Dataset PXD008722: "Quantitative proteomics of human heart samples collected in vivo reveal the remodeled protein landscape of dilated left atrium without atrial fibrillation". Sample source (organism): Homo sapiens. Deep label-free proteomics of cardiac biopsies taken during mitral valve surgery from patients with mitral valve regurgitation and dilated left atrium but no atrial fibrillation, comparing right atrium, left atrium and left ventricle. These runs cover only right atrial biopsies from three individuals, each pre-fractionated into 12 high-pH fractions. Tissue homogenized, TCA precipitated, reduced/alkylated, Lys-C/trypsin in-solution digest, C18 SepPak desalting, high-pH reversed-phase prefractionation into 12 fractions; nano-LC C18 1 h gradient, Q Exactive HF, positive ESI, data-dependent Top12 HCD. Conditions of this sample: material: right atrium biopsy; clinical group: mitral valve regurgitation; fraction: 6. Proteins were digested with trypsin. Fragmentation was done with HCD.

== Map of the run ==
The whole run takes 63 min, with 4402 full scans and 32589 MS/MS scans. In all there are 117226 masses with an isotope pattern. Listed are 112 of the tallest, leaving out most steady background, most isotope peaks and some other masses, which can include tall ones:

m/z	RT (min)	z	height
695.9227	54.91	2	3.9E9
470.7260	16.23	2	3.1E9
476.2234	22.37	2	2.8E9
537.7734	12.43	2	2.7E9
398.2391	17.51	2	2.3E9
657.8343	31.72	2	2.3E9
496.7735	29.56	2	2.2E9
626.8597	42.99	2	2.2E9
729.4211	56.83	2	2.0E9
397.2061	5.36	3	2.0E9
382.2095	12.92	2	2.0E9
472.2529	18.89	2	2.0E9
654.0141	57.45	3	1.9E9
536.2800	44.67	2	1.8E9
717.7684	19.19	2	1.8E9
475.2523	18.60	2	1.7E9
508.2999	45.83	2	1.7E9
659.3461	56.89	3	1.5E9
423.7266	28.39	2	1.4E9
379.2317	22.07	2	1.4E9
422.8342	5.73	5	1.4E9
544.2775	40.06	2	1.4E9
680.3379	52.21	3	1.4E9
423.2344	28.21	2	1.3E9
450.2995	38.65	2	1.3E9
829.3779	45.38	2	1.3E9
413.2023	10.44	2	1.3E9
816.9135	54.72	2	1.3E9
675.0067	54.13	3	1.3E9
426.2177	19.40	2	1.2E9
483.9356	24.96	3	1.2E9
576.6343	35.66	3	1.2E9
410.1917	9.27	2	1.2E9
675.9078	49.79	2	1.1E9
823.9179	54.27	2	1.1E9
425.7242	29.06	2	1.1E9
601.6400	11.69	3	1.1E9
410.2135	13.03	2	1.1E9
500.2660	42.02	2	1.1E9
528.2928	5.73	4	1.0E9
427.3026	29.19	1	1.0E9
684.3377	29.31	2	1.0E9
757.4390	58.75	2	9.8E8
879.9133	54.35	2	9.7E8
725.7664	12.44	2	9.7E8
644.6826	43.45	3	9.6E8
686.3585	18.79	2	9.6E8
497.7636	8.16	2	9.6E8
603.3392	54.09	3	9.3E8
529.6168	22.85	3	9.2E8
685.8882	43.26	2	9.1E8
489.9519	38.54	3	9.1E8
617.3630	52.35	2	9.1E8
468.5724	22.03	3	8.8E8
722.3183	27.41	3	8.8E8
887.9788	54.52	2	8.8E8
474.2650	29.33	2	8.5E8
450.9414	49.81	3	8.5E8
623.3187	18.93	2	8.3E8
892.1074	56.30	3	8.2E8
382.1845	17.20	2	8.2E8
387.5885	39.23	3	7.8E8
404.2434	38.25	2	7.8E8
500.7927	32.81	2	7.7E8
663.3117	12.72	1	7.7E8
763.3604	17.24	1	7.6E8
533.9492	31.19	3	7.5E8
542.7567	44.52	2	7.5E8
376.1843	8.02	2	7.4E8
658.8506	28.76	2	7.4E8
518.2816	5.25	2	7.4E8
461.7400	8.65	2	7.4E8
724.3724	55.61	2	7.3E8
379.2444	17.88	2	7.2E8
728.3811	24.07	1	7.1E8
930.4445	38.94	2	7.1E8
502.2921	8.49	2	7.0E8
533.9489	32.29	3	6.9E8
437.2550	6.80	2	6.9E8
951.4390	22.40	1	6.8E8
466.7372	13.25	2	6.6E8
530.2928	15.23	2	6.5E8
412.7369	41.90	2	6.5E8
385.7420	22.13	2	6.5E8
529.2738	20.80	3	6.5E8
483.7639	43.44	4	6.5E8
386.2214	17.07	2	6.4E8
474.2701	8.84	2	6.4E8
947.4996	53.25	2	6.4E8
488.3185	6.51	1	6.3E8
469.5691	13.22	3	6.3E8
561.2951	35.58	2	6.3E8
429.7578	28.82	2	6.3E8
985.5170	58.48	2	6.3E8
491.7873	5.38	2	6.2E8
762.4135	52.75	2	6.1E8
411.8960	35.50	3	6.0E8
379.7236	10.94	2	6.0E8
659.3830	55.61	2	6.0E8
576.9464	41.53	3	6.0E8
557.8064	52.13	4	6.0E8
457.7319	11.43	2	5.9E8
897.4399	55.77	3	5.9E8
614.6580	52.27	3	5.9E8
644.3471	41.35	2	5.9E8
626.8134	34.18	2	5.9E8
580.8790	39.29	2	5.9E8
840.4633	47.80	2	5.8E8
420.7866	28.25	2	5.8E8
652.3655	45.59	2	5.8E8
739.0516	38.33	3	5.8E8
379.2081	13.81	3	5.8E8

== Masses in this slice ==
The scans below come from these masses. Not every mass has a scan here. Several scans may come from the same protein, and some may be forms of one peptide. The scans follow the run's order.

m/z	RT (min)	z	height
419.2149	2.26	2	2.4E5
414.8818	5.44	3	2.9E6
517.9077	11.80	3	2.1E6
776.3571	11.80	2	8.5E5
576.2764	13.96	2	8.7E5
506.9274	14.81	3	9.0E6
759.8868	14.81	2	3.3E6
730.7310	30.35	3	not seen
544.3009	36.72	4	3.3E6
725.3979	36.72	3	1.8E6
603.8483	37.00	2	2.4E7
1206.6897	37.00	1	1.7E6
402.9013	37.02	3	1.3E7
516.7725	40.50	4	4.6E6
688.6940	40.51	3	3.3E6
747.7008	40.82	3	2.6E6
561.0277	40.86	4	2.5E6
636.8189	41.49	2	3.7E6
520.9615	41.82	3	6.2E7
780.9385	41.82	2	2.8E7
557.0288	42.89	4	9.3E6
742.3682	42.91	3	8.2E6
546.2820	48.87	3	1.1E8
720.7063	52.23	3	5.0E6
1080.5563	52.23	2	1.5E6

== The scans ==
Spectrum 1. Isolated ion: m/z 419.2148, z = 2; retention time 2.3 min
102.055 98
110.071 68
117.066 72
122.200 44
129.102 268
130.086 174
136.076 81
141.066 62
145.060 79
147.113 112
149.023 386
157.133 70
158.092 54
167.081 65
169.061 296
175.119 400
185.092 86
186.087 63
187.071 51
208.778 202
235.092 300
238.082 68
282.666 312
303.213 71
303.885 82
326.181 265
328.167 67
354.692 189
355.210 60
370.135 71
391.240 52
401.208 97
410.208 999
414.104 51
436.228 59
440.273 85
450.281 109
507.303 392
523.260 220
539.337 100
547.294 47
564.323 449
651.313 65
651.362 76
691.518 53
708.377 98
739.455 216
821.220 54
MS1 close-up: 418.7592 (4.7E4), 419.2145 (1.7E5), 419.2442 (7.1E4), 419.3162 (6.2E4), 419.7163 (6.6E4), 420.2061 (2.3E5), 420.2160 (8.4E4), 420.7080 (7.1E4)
Fragment annotation: 147.11 y1 +K; 303.21 y2 +R; 450.28 y3 +F; 507.30 y4 +G; 564.32 y5 +G; 282.67 y5²⁺; 651.36 y6 +S; 326.18 y6²⁺; 708.38 y7 +G; 354.69 y7²⁺; 187.07 b2 +EG; 129.10 y1-H2O; 130.09 y1-NH3; 547.29 y5-NH3; 169.06 b2-H2O; 370.14 b5-H2O; 102.06 a1; 410.21 precursor-H2O²⁺; 117.07 internal GS-CO; 145.06 internal GS
Sequence: EGSGGFRK - very strong, 99%

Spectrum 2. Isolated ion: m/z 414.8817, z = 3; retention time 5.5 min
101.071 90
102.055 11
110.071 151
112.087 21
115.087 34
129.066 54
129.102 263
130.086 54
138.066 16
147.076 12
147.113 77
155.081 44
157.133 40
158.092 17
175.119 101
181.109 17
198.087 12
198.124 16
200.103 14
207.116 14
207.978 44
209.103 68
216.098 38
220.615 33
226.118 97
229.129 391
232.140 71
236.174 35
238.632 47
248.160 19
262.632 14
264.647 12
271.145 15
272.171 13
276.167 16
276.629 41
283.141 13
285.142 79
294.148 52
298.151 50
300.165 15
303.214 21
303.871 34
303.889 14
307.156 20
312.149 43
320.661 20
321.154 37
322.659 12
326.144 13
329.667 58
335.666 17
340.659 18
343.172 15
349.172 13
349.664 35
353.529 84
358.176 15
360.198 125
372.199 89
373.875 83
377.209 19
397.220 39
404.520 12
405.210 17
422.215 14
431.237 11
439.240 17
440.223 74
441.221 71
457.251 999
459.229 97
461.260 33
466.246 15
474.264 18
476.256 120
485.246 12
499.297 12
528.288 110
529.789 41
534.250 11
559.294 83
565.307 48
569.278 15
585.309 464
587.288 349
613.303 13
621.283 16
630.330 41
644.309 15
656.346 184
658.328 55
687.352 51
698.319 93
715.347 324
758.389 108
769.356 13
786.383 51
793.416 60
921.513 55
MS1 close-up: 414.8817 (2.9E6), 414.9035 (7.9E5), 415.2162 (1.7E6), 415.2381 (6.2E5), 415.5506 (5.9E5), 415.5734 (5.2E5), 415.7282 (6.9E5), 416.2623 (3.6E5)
Fragment annotation: 175.12 y1 +R; 232.14 y2 +G; 360.20 y3 +Q; 457.25 y4 +P; 229.13 y4²⁺; 528.29 y5 +A; 264.65 y5²⁺; 585.31 y6 +G; 656.35 y7 +A; 372.20 b4; 459.23 b5 +S; 587.29 b6 +Q; 294.15 b6²⁺; 658.33 b7 +A; 329.67 b7²⁺; 715.35 b8 +G; 358.18 b8²⁺; 786.38 b9 +A; 158.09 y1-NH3; 343.17 y3-NH3; 439.24 y4-H2O; 440.22 y4-NH3; 220.62 y4-NH3²⁺; 441.22 b5-H2O; 569.28 b6-H2O; 285.14 b6-H2O²⁺; 320.66 b7-H2O²⁺; 321.15 b7-NH3²⁺; 698.32 b8-NH3; 349.17 b8-H2O²⁺; 349.66 b8-NH3²⁺; 769.36 b9-NH3; 431.24 a5; 559.29 a6; 630.33 a7; 687.35 a8; 758.39 a9; 129.07 internal GA; 198.09 internal SQ-H2O; 198.12 internal PQ-CO; 200.10 internal QA; 216.10 internal SQ; 226.12 internal PQ; 283.14 internal PQG; 101.07 Q immonium; 112.09 R-NH3 immonium
Sequence: SRGASQAGAPQGR - very strong, 99%

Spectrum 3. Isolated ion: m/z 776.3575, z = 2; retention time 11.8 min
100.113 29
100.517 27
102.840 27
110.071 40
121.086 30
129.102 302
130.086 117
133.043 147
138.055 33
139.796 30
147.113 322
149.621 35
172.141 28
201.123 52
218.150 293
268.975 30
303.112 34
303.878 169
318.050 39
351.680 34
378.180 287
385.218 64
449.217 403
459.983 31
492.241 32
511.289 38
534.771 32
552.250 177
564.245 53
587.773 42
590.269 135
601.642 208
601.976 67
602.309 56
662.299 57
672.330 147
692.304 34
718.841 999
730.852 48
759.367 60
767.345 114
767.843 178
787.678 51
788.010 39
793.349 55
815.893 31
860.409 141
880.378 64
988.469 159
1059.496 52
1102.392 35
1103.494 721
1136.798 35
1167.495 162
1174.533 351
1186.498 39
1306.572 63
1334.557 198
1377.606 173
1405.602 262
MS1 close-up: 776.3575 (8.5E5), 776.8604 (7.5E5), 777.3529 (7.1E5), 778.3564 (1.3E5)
Fragment annotation: 147.11 y1 +K; 218.15 y2 +A; 378.18 y3 +C(+57.02); 449.22 y4 +A; 564.25 y5 +D; 692.30 y6 +Q; 793.35 y7 +T; 880.38 y8 +S; 1167.50 y11 +GTE; 662.30 y12²⁺ +R; 718.84 y13²⁺ +L; 385.22 b3 +DLR; 672.33 b6 +GTE; 759.37 b7 +S; 860.41 b8 +T; 988.47 b9 +Q; 1103.49 b10 +D; 552.25 b10²⁺; 1174.53 b11 +A; 587.77 b11²⁺; 1334.56 b12 +C(+57.02); 1405.60 b13 +A; 129.10 y1-H2O; 130.09 y1-NH3; 1306.57 y12-NH3; 201.12 a2; 1377.61 a13; 767.35 precursor-H2O²⁺; 767.84 precursor-NH3²⁺; 303.11 internal AC(+57.02)A; 133.04 C(cam) immonium
Sequence: DLRGTESTQDAC(+57.02)AK - very strong, 99%

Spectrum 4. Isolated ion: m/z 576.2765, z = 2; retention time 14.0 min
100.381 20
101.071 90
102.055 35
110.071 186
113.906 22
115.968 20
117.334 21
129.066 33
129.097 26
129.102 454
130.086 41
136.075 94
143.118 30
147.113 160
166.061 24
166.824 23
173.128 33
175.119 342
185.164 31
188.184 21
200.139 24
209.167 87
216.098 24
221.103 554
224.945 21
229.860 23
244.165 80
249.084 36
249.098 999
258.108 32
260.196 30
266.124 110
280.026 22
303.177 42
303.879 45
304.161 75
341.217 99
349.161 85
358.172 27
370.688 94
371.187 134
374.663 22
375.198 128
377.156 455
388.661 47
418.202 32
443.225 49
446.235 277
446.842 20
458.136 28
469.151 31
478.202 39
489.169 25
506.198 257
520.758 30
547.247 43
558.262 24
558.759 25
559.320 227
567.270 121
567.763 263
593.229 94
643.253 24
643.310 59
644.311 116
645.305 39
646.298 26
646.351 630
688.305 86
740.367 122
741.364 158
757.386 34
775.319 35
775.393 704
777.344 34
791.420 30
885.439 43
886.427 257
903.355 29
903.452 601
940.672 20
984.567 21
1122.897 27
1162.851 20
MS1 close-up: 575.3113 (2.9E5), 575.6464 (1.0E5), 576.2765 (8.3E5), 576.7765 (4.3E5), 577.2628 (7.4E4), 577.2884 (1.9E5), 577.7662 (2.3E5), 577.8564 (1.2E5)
Fragment annotation: 175.12 y1 +R; 304.16 y2 +E; 375.20 y3 +A; 446.24 y4 +A; 559.32 y5 +L; 646.35 y6 +S; 775.39 y7 +E; 903.45 y8 +Q; 520.76 y9²⁺ +H; 249.10 b2 +(-17.03)-QH; 377.16 b3 +Q; 506.20 b4 +E; 593.23 b5 +S; 777.34 b7 +LA; 358.17 y3-NH3; 757.39 y7-H2O; 885.44 y8-H2O; 886.43 y8-NH3; 443.23 y8-H2O²⁺; 489.17 b4-NH3; 688.31 b6-H2O; 221.10 a2; 349.16 a3; 478.20 a4; 567.27 precursor-H2O²⁺; 567.76 precursor-NH3²⁺; 258.11 internal QE; 266.12 internal HQ; 101.07 Q immonium; 102.06 E immonium; 110.07 H immonium
Sequence: (-17.03)-QHQESLAAER - very strong, 99%

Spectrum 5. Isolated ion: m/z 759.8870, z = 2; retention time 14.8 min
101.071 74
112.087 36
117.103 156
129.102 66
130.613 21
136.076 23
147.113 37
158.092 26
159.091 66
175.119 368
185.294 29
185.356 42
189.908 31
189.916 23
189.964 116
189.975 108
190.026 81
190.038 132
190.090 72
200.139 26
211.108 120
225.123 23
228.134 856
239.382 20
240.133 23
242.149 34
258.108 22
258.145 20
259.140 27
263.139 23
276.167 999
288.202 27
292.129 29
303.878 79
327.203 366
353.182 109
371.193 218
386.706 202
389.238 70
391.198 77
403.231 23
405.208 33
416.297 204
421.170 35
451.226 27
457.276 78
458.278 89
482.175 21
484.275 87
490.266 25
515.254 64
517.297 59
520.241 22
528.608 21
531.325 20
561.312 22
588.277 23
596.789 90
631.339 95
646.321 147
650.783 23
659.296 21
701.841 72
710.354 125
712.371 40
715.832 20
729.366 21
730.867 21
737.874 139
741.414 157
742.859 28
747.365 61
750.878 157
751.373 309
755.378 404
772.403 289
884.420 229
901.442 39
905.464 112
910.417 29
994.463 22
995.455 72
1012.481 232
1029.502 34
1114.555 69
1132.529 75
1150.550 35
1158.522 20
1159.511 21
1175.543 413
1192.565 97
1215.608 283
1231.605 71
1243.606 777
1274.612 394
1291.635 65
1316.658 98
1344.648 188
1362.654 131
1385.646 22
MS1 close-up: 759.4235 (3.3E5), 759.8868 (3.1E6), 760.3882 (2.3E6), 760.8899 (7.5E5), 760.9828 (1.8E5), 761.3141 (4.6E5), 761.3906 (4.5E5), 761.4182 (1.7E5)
Fragment annotation: 175.12 y1 +R; 276.17 y2 +T; 405.21 y3 +E; 561.31 y4 +R; 772.40 y6 +PN; 386.71 y6²⁺; 901.44 y7 +E; 451.23 y7²⁺; 1029.50 y8 +Q; 515.25 y8²⁺; 1192.57 y9 +Y; 596.79 y9²⁺; 1291.64 y10 +V; 646.32 y10²⁺; 710.35 y11²⁺ +Q; 228.13 b2 +VQ; 327.20 b3 +V; 490.27 b4 +Y; 747.37 b6 +QE; 1114.56 b9 +PNR; 1243.61 b10 +E; 1344.65 b11 +T; 158.09 y1-NH3; 259.14 y2-NH3; 755.38 y6-NH3; 884.42 y7-NH3; 1012.48 y8-NH3; 1175.54 y9-NH3; 588.28 y9-NH3²⁺; 1274.61 y10-NH3; 701.84 y11-NH3²⁺; 211.11 b2-NH3; 729.37 b6-H2O; 200.14 a2; 1215.61 a10; 1316.66 a11; 750.88 precursor-H2O²⁺; 751.37 precursor-NH3²⁺; 258.11 internal QE; 263.14 internal VY; 292.13 internal YQ; 391.20 internal QVY; 421.17 internal YQE; 520.24 internal VYQE; 101.07 Q immonium; 112.09 R-NH3 immonium; 136.08 Y immonium
Sequence: VQVYQEPNRETR - very strong, 99%

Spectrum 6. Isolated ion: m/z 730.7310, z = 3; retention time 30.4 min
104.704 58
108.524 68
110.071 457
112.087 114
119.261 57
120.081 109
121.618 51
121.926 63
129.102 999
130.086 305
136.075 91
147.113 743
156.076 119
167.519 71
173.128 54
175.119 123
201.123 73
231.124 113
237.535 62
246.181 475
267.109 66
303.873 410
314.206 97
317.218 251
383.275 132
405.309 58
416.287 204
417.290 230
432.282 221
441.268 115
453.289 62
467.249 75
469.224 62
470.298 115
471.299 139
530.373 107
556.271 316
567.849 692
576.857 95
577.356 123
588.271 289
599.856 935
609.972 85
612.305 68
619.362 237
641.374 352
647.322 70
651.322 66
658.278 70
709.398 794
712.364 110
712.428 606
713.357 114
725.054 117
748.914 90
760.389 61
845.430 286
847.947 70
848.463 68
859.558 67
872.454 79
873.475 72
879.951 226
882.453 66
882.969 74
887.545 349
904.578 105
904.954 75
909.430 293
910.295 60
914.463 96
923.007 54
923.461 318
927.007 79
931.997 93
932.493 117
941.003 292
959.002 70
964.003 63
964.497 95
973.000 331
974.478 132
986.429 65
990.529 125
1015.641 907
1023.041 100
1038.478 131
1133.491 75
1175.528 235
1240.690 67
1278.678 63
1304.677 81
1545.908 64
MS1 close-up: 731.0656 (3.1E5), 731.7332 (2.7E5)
Fragment annotation: 147.11 y1 +K; 246.18 y2 +V; 173.13 y3²⁺ +V; 432.28 y4 +S; 909.43 y8; 1038.48 y9 +E; 1175.53 y10 +H; 588.27 y10²⁺; 383.28 b3 +IIR; 314.21 b5²⁺ +PF; 887.55 b7 +FL; 1015.64 b8 +K; 576.86 b9²⁺ +H; 641.37 b10²⁺ +E; 748.91 b12²⁺ +SQ; 879.95 b14²⁺ +M(+15.99)D; 923.46 b15²⁺ +S; 973.00 b16²⁺ +V; 129.10 y1-H2O; 130.09 y1-NH3; 845.43 y8-CH4SO; 974.48 y9-CH4SO; 556.27 y10-CH4SO²⁺; 567.85 b9-H2O²⁺; 914.46 b15-H2O²⁺; 964.00 b16-H2O²⁺; 964.50 b16-NH3²⁺; 859.56 a7; 709.40 precursor-CH4SO³⁺; 725.05 precursor-NH3³⁺; 267.11 internal HE; 110.07 H immonium; 112.09 R-NH3 immonium; 120.08 F immonium; 577.36 b9²⁺ M+1
Sequence: IIRPFFLKHESQM(+15.99)DSVVK - very strong, 99%

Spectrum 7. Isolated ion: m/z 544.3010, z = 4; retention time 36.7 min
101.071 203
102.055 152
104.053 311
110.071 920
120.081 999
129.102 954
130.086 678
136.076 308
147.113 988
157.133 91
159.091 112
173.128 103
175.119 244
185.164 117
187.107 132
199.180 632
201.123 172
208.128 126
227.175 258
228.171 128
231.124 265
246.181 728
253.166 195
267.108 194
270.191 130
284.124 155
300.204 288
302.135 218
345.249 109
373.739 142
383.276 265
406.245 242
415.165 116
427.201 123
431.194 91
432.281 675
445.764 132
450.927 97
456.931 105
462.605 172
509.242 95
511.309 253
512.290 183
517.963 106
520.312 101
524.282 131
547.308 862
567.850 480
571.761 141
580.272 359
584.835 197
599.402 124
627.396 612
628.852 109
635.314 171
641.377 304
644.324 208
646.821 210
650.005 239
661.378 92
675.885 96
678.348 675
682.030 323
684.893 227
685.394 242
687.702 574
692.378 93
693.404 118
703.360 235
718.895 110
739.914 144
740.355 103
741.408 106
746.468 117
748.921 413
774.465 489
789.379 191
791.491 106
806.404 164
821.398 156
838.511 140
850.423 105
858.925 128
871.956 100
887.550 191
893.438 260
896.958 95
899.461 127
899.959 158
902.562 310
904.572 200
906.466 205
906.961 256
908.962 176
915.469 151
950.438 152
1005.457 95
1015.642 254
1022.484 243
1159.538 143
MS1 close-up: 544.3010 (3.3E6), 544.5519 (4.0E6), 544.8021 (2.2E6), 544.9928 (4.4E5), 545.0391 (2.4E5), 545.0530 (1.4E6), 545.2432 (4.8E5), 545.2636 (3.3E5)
Compared with scan 6, the neutral mass is about 16.00 Da lighter. Shared peaks include scan 6's b7, b8, b10²⁺, b12²⁺, y1, y2, y3²⁺ and y4. Shifted by that mass, divided by the ion's charge: scan 6's b14²⁺ to 871.96, b15²⁺ to 915.47, y8 to 893.44, y9 to 1022.48, y10 to 1159.54.
Fragment annotation: 147.11 y1 +K; 246.18 y2 +V; 345.25 y3 +V; 173.13 y3²⁺; 432.28 y4 +S; 547.31 y5 +D; 678.35 y6 +M; 806.40 y7 +Q; 893.44 y8 +S; 1022.48 y9 +E; 1159.54 y10 +H; 580.27 y10²⁺; 644.32 y11²⁺ +K; 650.01 y16³⁺; 687.70 y17³⁺ +I; 227.18 b2 +II; 383.28 b3 +R; 627.40 b5 +PF; 774.47 b6 +F; 887.55 b7 +L; 1015.64 b8 +K; 641.38 b10²⁺ +HE; 684.89 b11²⁺ +S; 456.93 b11³⁺; 748.92 b12²⁺ +Q; 871.96 b14²⁺ +MD; 915.47 b15²⁺ +S; 129.10 y1-H2O; 130.09 y1-NH3; 228.17 y2-H2O; 208.13 y4-NH3²⁺; 789.38 y7-NH3; 1005.46 y9-NH3; 571.76 y10-NH3²⁺; 635.31 y11-H2O²⁺; 567.85 b9-H2O²⁺; 675.89 b11-H2O²⁺; 739.91 b12-H2O²⁺; 906.47 b15-H2O²⁺; 906.96 b15-NH3²⁺; 199.18 a2; 599.40 a5; 746.47 a6; 187.11 internal SV; 267.11 internal HE; 270.19 internal IR; 284.12 internal DSV-H2O; 302.14 internal DSV; 101.07 Q immonium; 102.06 E immonium; 104.05 M immonium; 110.07 H immonium; 120.08 F immonium; 685.39 b11²⁺ M+1
Sequence: IIRPFFLKHESQMDSVVK - very strong, 99%

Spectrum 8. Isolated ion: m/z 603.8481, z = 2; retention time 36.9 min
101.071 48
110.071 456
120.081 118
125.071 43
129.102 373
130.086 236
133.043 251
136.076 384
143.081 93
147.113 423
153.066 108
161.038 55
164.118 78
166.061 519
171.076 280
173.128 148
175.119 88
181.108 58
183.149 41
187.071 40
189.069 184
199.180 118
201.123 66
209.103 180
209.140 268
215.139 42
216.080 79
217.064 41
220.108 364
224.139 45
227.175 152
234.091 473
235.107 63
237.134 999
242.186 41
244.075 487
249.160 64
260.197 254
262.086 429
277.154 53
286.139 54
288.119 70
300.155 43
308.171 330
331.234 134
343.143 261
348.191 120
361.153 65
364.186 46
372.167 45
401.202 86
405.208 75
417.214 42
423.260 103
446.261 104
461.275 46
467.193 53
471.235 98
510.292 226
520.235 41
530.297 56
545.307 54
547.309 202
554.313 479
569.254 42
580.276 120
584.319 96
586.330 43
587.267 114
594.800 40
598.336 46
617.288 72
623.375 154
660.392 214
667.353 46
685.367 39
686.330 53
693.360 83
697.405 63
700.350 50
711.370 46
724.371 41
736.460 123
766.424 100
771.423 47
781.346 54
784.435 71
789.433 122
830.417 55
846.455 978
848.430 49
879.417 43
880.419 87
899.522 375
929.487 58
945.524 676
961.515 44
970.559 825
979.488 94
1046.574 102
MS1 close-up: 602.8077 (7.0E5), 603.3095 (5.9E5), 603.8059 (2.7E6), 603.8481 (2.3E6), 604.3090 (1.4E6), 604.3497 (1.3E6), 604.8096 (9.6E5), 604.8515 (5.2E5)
Fragment annotation: 147.11 y1 +K; 260.20 y2 +L; 423.26 y3 +Y; 510.29 y4 +S; 623.38 y5 +I; 736.46 y6 +I; 899.52 y7 +Y; 970.56 y8 +A; 554.31 y9²⁺ +H; 237.13 b2 +VH; 308.17 b3 +A; 471.24 b4 +Y; 584.32 b5 +I; 697.41 b6 +I; 784.44 b7 +S; 129.10 y1-H2O; 130.09 y1-NH3; 242.19 y2-H2O; 545.31 y9-H2O²⁺; 766.42 b7-H2O; 929.49 b8-H2O; 209.14 a2; 348.19 internal AYI; 364.19 internal ISY; 372.17 internal HAY; 461.28 internal AYII; 110.07 H immonium; 136.08 Y immonium
Sequence: VHAYIISYLK - very strong, 99%
Probable second peptide in the scan: C(+57.02)TVGEITDALK [z=2] - 262.09 b2; 331.23 y3; 361.15 b3; 446.26 y4; 547.31 y5; 660.39 y6; 789.43 y7; 846.46 y8; 945.52 y9; 1046.57 y10

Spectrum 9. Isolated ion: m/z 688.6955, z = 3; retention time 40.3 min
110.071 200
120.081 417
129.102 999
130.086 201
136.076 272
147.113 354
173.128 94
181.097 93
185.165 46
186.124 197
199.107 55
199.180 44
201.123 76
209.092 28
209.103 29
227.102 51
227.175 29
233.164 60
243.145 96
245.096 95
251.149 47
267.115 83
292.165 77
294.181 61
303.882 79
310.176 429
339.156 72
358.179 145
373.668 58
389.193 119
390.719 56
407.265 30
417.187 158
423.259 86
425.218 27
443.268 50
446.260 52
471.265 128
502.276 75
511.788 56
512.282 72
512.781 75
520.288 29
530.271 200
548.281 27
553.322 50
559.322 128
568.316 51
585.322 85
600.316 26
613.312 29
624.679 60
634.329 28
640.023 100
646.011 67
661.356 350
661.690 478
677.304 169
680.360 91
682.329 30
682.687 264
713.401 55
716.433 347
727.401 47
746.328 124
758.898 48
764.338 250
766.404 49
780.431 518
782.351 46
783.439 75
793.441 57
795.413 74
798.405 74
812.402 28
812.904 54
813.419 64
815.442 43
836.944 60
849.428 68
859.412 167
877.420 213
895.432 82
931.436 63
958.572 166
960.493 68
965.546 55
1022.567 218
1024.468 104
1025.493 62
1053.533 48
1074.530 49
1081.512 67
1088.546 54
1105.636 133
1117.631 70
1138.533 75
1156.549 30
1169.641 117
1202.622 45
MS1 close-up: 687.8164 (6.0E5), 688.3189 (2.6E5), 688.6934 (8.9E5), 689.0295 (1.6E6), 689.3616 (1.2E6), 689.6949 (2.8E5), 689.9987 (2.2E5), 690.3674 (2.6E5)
Fragment annotation: 147.11 y1 +K; 310.18 y2 +Y; 423.26 y3 +I; 780.43 y6 +PM(+15.99)I; 390.72 y6²⁺; 965.55 y8 +GK; 1022.57 y9 +G; 511.79 y9²⁺; 1169.64 y10 +F; 585.32 y10²⁺; 758.90 y13²⁺ +M(+15.99)SL; 815.44 y14²⁺ +L; 227.10 b2 +EP; 548.28 b5 +AHL; 782.35 b7 +M(+15.99)S; 895.43 b8 +L; 1156.55 b11 +FGG; 129.10 y1-H2O; 130.09 y1-NH3; 292.17 y2-H2O; 716.43 y6-CH4SO; 958.57 y9-CH4SO; 1105.64 y10-CH4SO; 553.32 y10-CH4SO²⁺; 783.44 y14-CH4SO²⁺; 209.09 b2-H2O; 417.19 b4-H2O; 530.27 b5-H2O; 677.30 b6-H2O; 339.16 b6-H2O²⁺; 764.34 b7-H2O; 877.42 b8-H2O; 1081.51 b10-H2O; 1138.53 b11-H2O; 812.40 b15-H2O²⁺; 199.11 a2; 520.29 a5; 682.69 precursor-H2O³⁺; 173.13 internal SL-CO; 186.12 internal GK; 199.18 internal II-CO; 201.12 internal SL; 209.10 internal AH; 227.18 internal II; 243.15 internal GGK; 245.10 internal PM(+15.99); 251.15 internal HL; 358.18 internal PM(+15.99)I; 471.27 internal PM(+15.99)II; 634.33 internal PM(+15.99)IIY; 110.07 H immonium; 120.08 F immonium; 136.08 Y immonium; 812.90 b15-H2O²⁺ M+1
Sequence: EPAHLM(+15.99)SLFGGKPM(+15.99)IIYK - very strong, 99%

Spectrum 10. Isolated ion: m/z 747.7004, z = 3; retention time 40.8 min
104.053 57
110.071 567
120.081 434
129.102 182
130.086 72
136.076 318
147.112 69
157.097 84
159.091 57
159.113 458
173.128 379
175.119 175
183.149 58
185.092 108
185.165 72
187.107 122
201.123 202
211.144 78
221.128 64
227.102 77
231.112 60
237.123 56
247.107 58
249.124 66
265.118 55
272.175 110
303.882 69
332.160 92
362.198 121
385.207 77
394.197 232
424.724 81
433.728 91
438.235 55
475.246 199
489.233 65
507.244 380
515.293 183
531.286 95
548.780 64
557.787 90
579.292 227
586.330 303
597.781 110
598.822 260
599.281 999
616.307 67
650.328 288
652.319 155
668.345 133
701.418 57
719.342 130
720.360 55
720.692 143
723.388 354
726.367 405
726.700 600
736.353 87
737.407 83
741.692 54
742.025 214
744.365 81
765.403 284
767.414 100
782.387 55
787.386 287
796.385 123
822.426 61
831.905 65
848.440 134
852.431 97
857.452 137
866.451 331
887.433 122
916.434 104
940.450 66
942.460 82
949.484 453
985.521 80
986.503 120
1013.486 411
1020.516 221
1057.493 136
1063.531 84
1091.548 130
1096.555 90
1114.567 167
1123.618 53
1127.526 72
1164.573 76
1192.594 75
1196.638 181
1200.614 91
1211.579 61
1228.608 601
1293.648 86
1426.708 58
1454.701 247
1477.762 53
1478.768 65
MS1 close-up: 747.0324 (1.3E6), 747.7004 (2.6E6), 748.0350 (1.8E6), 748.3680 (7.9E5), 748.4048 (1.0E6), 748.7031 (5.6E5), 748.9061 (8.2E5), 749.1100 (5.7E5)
Fragment annotation: 175.12 y1 +R; 579.29 y5; 650.33 y6 +A; 787.39 y7 +H; 394.20 y7²⁺; 916.43 y8 +E; 1013.49 y9 +P; 507.24 y9²⁺; 1127.53 y10 +N; 652.32 b6; 765.40 b7 +I; 866.45 b8 +T; 433.73 b8²⁺; 1114.57 b10 +FT; 557.79 b10²⁺; 1228.61 b11 +N; 1454.70 b13 +PE; 796.39 b14²⁺ +H; 831.91 b15²⁺ +A; 515.29 y5-CH4SO; 586.33 y6-CH4SO; 723.39 y7-CH4SO; 362.20 y7-CH4SO²⁺; 852.43 y8-CH4SO; 949.48 y9-CH4SO; 475.25 y9-CH4SO²⁺; 1063.53 y10-CH4SO; 1164.57 y11-CH4SO; 848.44 b8-H2O; 424.72 b8-H2O²⁺; 1096.56 b10-H2O; 548.78 b10-H2O²⁺; 1211.58 b11-NH3; 719.34 b13-NH3²⁺; 737.41 a7; 1200.61 a11; 1426.71 a13; 726.37 precursor-CH4SO³⁺; 741.69 precursor-H2O³⁺; 742.03 precursor-NH3³⁺; 104.05 M immonium; 110.07 H immonium; 120.08 F immonium; 726.70 precursor-CH4SO³⁺ M+1
Sequence: SRGFGFITFTNPEHASVAM(+15.99)R - very strong, 99%

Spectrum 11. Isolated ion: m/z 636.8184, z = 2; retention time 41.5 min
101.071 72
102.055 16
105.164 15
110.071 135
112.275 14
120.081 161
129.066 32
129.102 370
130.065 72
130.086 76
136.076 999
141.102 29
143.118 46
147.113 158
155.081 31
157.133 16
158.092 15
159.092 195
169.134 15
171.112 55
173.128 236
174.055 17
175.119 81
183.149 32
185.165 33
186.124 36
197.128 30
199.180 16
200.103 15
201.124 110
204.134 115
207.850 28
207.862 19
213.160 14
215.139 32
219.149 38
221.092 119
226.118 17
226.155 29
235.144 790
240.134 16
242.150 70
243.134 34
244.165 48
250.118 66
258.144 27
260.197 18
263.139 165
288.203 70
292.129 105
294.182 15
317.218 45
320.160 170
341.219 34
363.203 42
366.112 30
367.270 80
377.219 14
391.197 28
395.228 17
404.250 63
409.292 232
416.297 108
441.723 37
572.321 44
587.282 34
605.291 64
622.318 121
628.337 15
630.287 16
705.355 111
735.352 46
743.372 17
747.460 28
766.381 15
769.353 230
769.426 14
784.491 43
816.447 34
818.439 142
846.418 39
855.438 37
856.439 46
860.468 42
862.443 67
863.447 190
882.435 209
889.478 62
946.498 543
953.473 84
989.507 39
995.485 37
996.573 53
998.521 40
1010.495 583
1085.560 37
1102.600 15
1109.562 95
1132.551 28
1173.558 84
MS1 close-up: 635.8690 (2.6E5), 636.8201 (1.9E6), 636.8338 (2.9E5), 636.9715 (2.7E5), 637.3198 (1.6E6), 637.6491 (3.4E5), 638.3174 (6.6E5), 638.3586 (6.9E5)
Fragment annotation: 147.11 y1 +K; 204.13 y2 +G; 317.22 y3 +L; 404.25 y4 +S; 622.32 y5 +W(+31.99); 769.35 y6 +M(+15.99); 882.44 y7 +L; 441.72 y7²⁺; 953.47 y8 +A; 1010.50 y9 +G; 1173.56 y10 +Y; 587.28 y10²⁺; 263.14 b2 +VY; 320.16 b3 +G; 391.20 b4 +A; 129.10 y1-H2O; 130.09 y1-NH3; 186.12 y2-H2O; 605.29 y5-NH3; 705.36 y6-CH4SO; 818.44 y7-CH4SO; 889.48 y8-CH4SO; 946.50 y9-CH4SO; 1109.56 y10-CH4SO; 235.14 a2; 363.20 a4; 101.07 internal GA-CO; 129.07 internal GA; 143.12 internal LG-CO; 171.11 internal LG; 173.13 internal SL-CO; 201.12 internal SL; 221.09 internal YG; 240.13 internal SLG-H2O; 242.15 internal GAL; 258.14 internal SLG; 292.13 internal YGA; 366.11 internal M(+15.99)W(+31.99); 136.08 Y immonium; 159.09 W immonium
Sequence: VYGALM(+15.99)W(+31.99)SLGK - strong, 90%

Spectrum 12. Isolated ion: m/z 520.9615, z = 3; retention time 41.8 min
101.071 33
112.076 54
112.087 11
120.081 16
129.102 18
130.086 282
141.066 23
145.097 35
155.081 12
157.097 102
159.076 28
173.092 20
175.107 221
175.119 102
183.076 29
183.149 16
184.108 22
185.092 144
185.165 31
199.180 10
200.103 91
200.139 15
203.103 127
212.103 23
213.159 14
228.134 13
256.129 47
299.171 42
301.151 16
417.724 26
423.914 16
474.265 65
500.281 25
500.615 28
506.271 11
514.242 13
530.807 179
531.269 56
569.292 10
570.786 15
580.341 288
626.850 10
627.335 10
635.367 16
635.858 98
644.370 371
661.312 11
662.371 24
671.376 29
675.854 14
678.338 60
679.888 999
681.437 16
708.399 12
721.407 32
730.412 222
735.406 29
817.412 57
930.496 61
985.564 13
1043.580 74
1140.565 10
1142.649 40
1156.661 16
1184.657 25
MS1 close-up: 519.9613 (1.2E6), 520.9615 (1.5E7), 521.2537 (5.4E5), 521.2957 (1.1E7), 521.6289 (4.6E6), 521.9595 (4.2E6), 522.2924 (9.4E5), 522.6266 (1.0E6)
Fragment annotation: 175.12 y1 +R; 531.27 y4 +PMQ; 678.34 y5 +F; 417.72 y6²⁺ +R; 474.27 y7²⁺ +I; 530.81 y8²⁺ +L; 580.34 y9²⁺ +V; 644.37 y10²⁺ +Q; 679.89 y11²⁺ +A; 730.41 y12²⁺ +T; 203.10 b2 +TT; 514.24 y4-NH3; 661.31 y5-NH3; 817.41 y6-NH3; 930.50 y7-NH3; 1043.58 y8-NH3; 1142.65 y9-NH3; 635.86 y10-NH3²⁺; 671.38 y11-NH3²⁺; 721.41 y12-H2O²⁺; 185.09 b2-H2O; 256.13 b3-H2O; 175.11 a2; 145.10 internal TA-CO; 155.08 internal TA-H2O; 173.09 internal TA; 185.17 internal VL-CO; 200.10 internal AQ; 200.14 internal QV-CO; 213.16 internal VL; 228.13 internal QV; 299.17 internal AQV; 301.15 internal TAQ; 101.07 Q immonium; 112.09 R-NH3 immonium; 120.08 F immonium
Sequence: TTAQVLIRFPMQR - very strong, 99%

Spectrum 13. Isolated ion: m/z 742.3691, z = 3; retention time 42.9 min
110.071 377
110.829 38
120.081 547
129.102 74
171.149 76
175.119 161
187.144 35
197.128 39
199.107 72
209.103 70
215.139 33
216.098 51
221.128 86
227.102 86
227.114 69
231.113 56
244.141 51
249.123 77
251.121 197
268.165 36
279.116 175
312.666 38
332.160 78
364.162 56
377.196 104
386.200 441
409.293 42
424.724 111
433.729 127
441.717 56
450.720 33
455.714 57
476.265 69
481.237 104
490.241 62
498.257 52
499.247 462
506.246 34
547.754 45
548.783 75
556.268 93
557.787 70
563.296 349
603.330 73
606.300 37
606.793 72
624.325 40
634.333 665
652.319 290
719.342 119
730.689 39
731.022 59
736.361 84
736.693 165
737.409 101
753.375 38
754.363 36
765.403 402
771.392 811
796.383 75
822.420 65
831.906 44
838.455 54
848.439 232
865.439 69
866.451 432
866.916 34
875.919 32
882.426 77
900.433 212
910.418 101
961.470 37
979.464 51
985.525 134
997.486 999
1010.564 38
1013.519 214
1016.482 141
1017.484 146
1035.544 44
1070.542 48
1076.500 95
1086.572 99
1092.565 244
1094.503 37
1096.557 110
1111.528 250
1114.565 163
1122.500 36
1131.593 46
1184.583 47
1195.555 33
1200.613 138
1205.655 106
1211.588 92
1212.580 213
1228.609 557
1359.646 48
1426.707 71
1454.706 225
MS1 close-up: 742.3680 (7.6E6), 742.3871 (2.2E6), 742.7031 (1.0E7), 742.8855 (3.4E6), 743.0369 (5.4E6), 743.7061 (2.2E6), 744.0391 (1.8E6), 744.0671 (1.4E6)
Against scan 10, the neutral mass is about 15.99 Da lighter. Shared peaks include that scan's b8²⁺, b10, b10²⁺, b11, b13, b14²⁺, b15²⁺ and y1. Shifted by that mass, divided by the ion's charge: scan 10's y5 to 563.30, y6 to 634.33, y7 to 771.39, y7²⁺ to 386.20, y8 to 900.43.
Fragment annotation: 175.12 y1 +R; 377.20 y3 +AM; 476.27 y4 +V; 563.30 y5 +S; 634.33 y6 +A; 771.39 y7 +H; 386.20 y7²⁺; 900.43 y8 +E; 450.72 y8²⁺; 997.49 y9 +P; 499.25 y9²⁺; 1111.53 y10 +N; 556.27 y10²⁺; 1212.58 y11 +T; 606.79 y11²⁺; 1359.65 y12 +F; 244.14 b2 +SR; 652.32 b6; 765.40 b7 +I; 866.45 b8 +T; 433.73 b8²⁺; 1013.52 b9 +F; 1114.57 b10 +T; 557.79 b10²⁺; 1228.61 b11 +N; 1454.71 b13 +PE; 796.38 b14²⁺ +H; 831.91 b15²⁺ +A; 753.38 y7-H2O; 754.36 y7-NH3; 882.43 y8-H2O; 441.72 y8-H2O²⁺; 490.24 y9-H2O²⁺; 1094.50 y10-NH3; 547.75 y10-NH3²⁺; 1195.56 y11-NH3; 227.11 b2-NH3; 848.44 b8-H2O; 424.72 b8-H2O²⁺; 498.26 b9-H2O²⁺; 1096.56 b10-H2O; 548.78 b10-H2O²⁺; 1211.59 b11-NH3; 606.30 b11-NH3²⁺; 719.34 b13-NH3²⁺; 1017.48 b19-NH3²⁺; 624.33 a6; 737.41 a7; 838.46 a8; 985.53 a9; 1086.57 a10; 1200.61 a11; 1426.71 a13; 736.36 precursor-H2O³⁺; 736.69 precursor-NH3³⁺; 187.14 internal IT-CO; 197.13 internal IT-H2O; 199.11 internal PE-CO; 209.10 internal HA; 215.14 internal IT; 216.10 internal TN; 221.13 internal TF-CO; 227.10 internal PE; 231.11 internal TF-H2O; 249.12 internal TF; 364.16 internal PEH; 110.07 H immonium; 120.08 F immonium
Sequence: SRGFGFITFTNPEHASVAMR - very strong, 99%

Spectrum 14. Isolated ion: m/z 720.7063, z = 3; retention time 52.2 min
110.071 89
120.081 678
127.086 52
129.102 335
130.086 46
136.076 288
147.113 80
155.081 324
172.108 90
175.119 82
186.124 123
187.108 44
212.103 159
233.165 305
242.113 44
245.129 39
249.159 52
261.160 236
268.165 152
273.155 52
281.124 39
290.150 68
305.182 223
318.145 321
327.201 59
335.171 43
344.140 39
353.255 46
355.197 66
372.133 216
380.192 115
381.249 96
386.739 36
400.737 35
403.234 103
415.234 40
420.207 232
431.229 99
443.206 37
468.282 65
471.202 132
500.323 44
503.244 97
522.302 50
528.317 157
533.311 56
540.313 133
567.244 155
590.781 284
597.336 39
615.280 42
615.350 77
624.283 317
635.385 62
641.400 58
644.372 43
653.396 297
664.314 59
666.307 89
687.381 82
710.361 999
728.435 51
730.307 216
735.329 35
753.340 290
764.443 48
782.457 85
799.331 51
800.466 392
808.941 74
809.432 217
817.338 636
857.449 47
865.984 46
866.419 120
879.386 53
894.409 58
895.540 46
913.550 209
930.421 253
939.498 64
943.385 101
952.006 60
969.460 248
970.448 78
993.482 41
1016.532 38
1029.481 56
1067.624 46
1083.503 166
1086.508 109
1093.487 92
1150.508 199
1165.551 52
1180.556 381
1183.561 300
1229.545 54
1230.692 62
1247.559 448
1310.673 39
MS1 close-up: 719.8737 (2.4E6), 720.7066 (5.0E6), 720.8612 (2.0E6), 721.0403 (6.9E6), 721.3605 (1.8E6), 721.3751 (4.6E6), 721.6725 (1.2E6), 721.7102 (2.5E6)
Fragment annotation: 147.11 y1 +K; 305.18 y3 +GT; 420.21 y4 +N(+0.98); 567.24 y5 +M(+15.99); 730.31 y6 +Y; 817.34 y7 +S; 930.42 y8 +L; 1093.49 y9 +Y; 1150.51 y10 +G; 1247.56 y11 +P; 624.28 y11²⁺; 186.12 b2 +GK; 273.16 b3 +S; 540.31 b6 +PGI; 653.40 b7 +I; 327.20 b7²⁺; 800.47 b8 +F; 400.74 b8²⁺; 913.55 b9 +I; 1067.62 b11 +PG; 1230.69 b12 +Y; 129.10 y1-H2O; 130.09 y1-NH3; 503.24 y5-CH4SO; 666.31 y6-CH4SO; 753.34 y7-CH4SO; 799.33 y7-H2O; 866.42 y8-CH4SO; 1029.48 y9-CH4SO; 1086.51 y10-CH4SO; 1183.56 y11-CH4SO; 1229.55 y11-H2O; 615.28 y11-H2O²⁺; 522.30 b6-H2O; 635.39 b7-H2O; 782.46 b8-H2O; 895.54 b9-H2O; 127.09 internal PG-CO; 155.08 internal PG; 233.17 internal IF-CO; 242.11 internal SPG; 261.16 internal IF; 268.17 internal PGI; 318.15 internal PGY; 355.20 internal SPGI; 381.25 internal PGII; 415.23 internal FIPG; 431.23 internal IPGY; 528.32 internal PGIIF; 641.40 internal PGIIFI; 120.08 F immonium; 136.08 Y immonium
Sequence: GKSPGIIFIPGYLSYM(+15.99)N(+0.98)GTK - very strong, 99%

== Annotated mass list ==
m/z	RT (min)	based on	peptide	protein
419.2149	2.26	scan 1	EGSGGFRK	TSNAX
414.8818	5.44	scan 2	SRGASQAGAPQGR	GSN
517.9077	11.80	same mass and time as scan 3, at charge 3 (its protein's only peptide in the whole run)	DLRGTESTQDAC(+57.02)AK	ANKS1A (rests on one peptide)
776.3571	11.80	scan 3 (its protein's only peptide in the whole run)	DLRGTESTQDAC(+57.02)AK	ANKS1A (rests on one peptide)
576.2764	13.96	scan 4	(-17.03)-QHQESLAAER	FHOD3
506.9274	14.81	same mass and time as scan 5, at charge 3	VQVYQEPNRETR	PRPSAP2
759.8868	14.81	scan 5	VQVYQEPNRETR	PRPSAP2
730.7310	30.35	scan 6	IIRPFFLKHESQM(+15.99)DSVVK	REEP5
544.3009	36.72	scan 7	IIRPFFLKHESQMDSVVK	REEP5
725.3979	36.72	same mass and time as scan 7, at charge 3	IIRPFFLKHESQMDSVVK	REEP5
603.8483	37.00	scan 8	VHAYIISYLK	EHD4 (or a close relative)
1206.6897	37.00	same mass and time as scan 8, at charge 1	VHAYIISYLK	EHD4 (or a close relative)
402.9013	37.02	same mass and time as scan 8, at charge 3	VHAYIISYLK	EHD4 (or a close relative)
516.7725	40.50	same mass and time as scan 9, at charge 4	EPAHLM(+15.99)SLFGGKPM(+15.99)IIYK	GSN
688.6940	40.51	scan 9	EPAHLM(+15.99)SLFGGKPM(+15.99)IIYK	GSN
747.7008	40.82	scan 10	SRGFGFITFTNPEHASVAM(+15.99)R	RBM3
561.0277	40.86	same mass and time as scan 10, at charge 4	SRGFGFITFTNPEHASVAM(+15.99)R	RBM3
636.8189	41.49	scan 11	VYGALM(+15.99)W(+31.99)SLGK	EHD4 (or a close relative)
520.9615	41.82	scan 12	TTAQVLIRFPMQR	AKR1B1
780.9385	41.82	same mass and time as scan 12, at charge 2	TTAQVLIRFPMQR	AKR1B1
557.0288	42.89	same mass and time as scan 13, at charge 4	SRGFGFITFTNPEHASVAMR	RBM3
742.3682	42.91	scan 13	SRGFGFITFTNPEHASVAMR	RBM3
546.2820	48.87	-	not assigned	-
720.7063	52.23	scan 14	GKSPGIIFIPGYLSYM(+15.99)N(+0.98)GTK	ABHD10
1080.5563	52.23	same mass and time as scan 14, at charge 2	GKSPGIIFIPGYLSYM(+15.99)N(+0.98)GTK	ABHD10

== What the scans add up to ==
- Scans 2 and 9: 2 peptides of Gelsolin (GSN, P06396). These scans cover residues 31-43 and 531-548 of its 782 residues.
- Scans 8 and 11: 2 peptides of EH domain-containing protein 4 (EHD4, Q9H223). These scans cover residues 235-245 and 309-318 of its 541 residues. Each could also come from a close relative.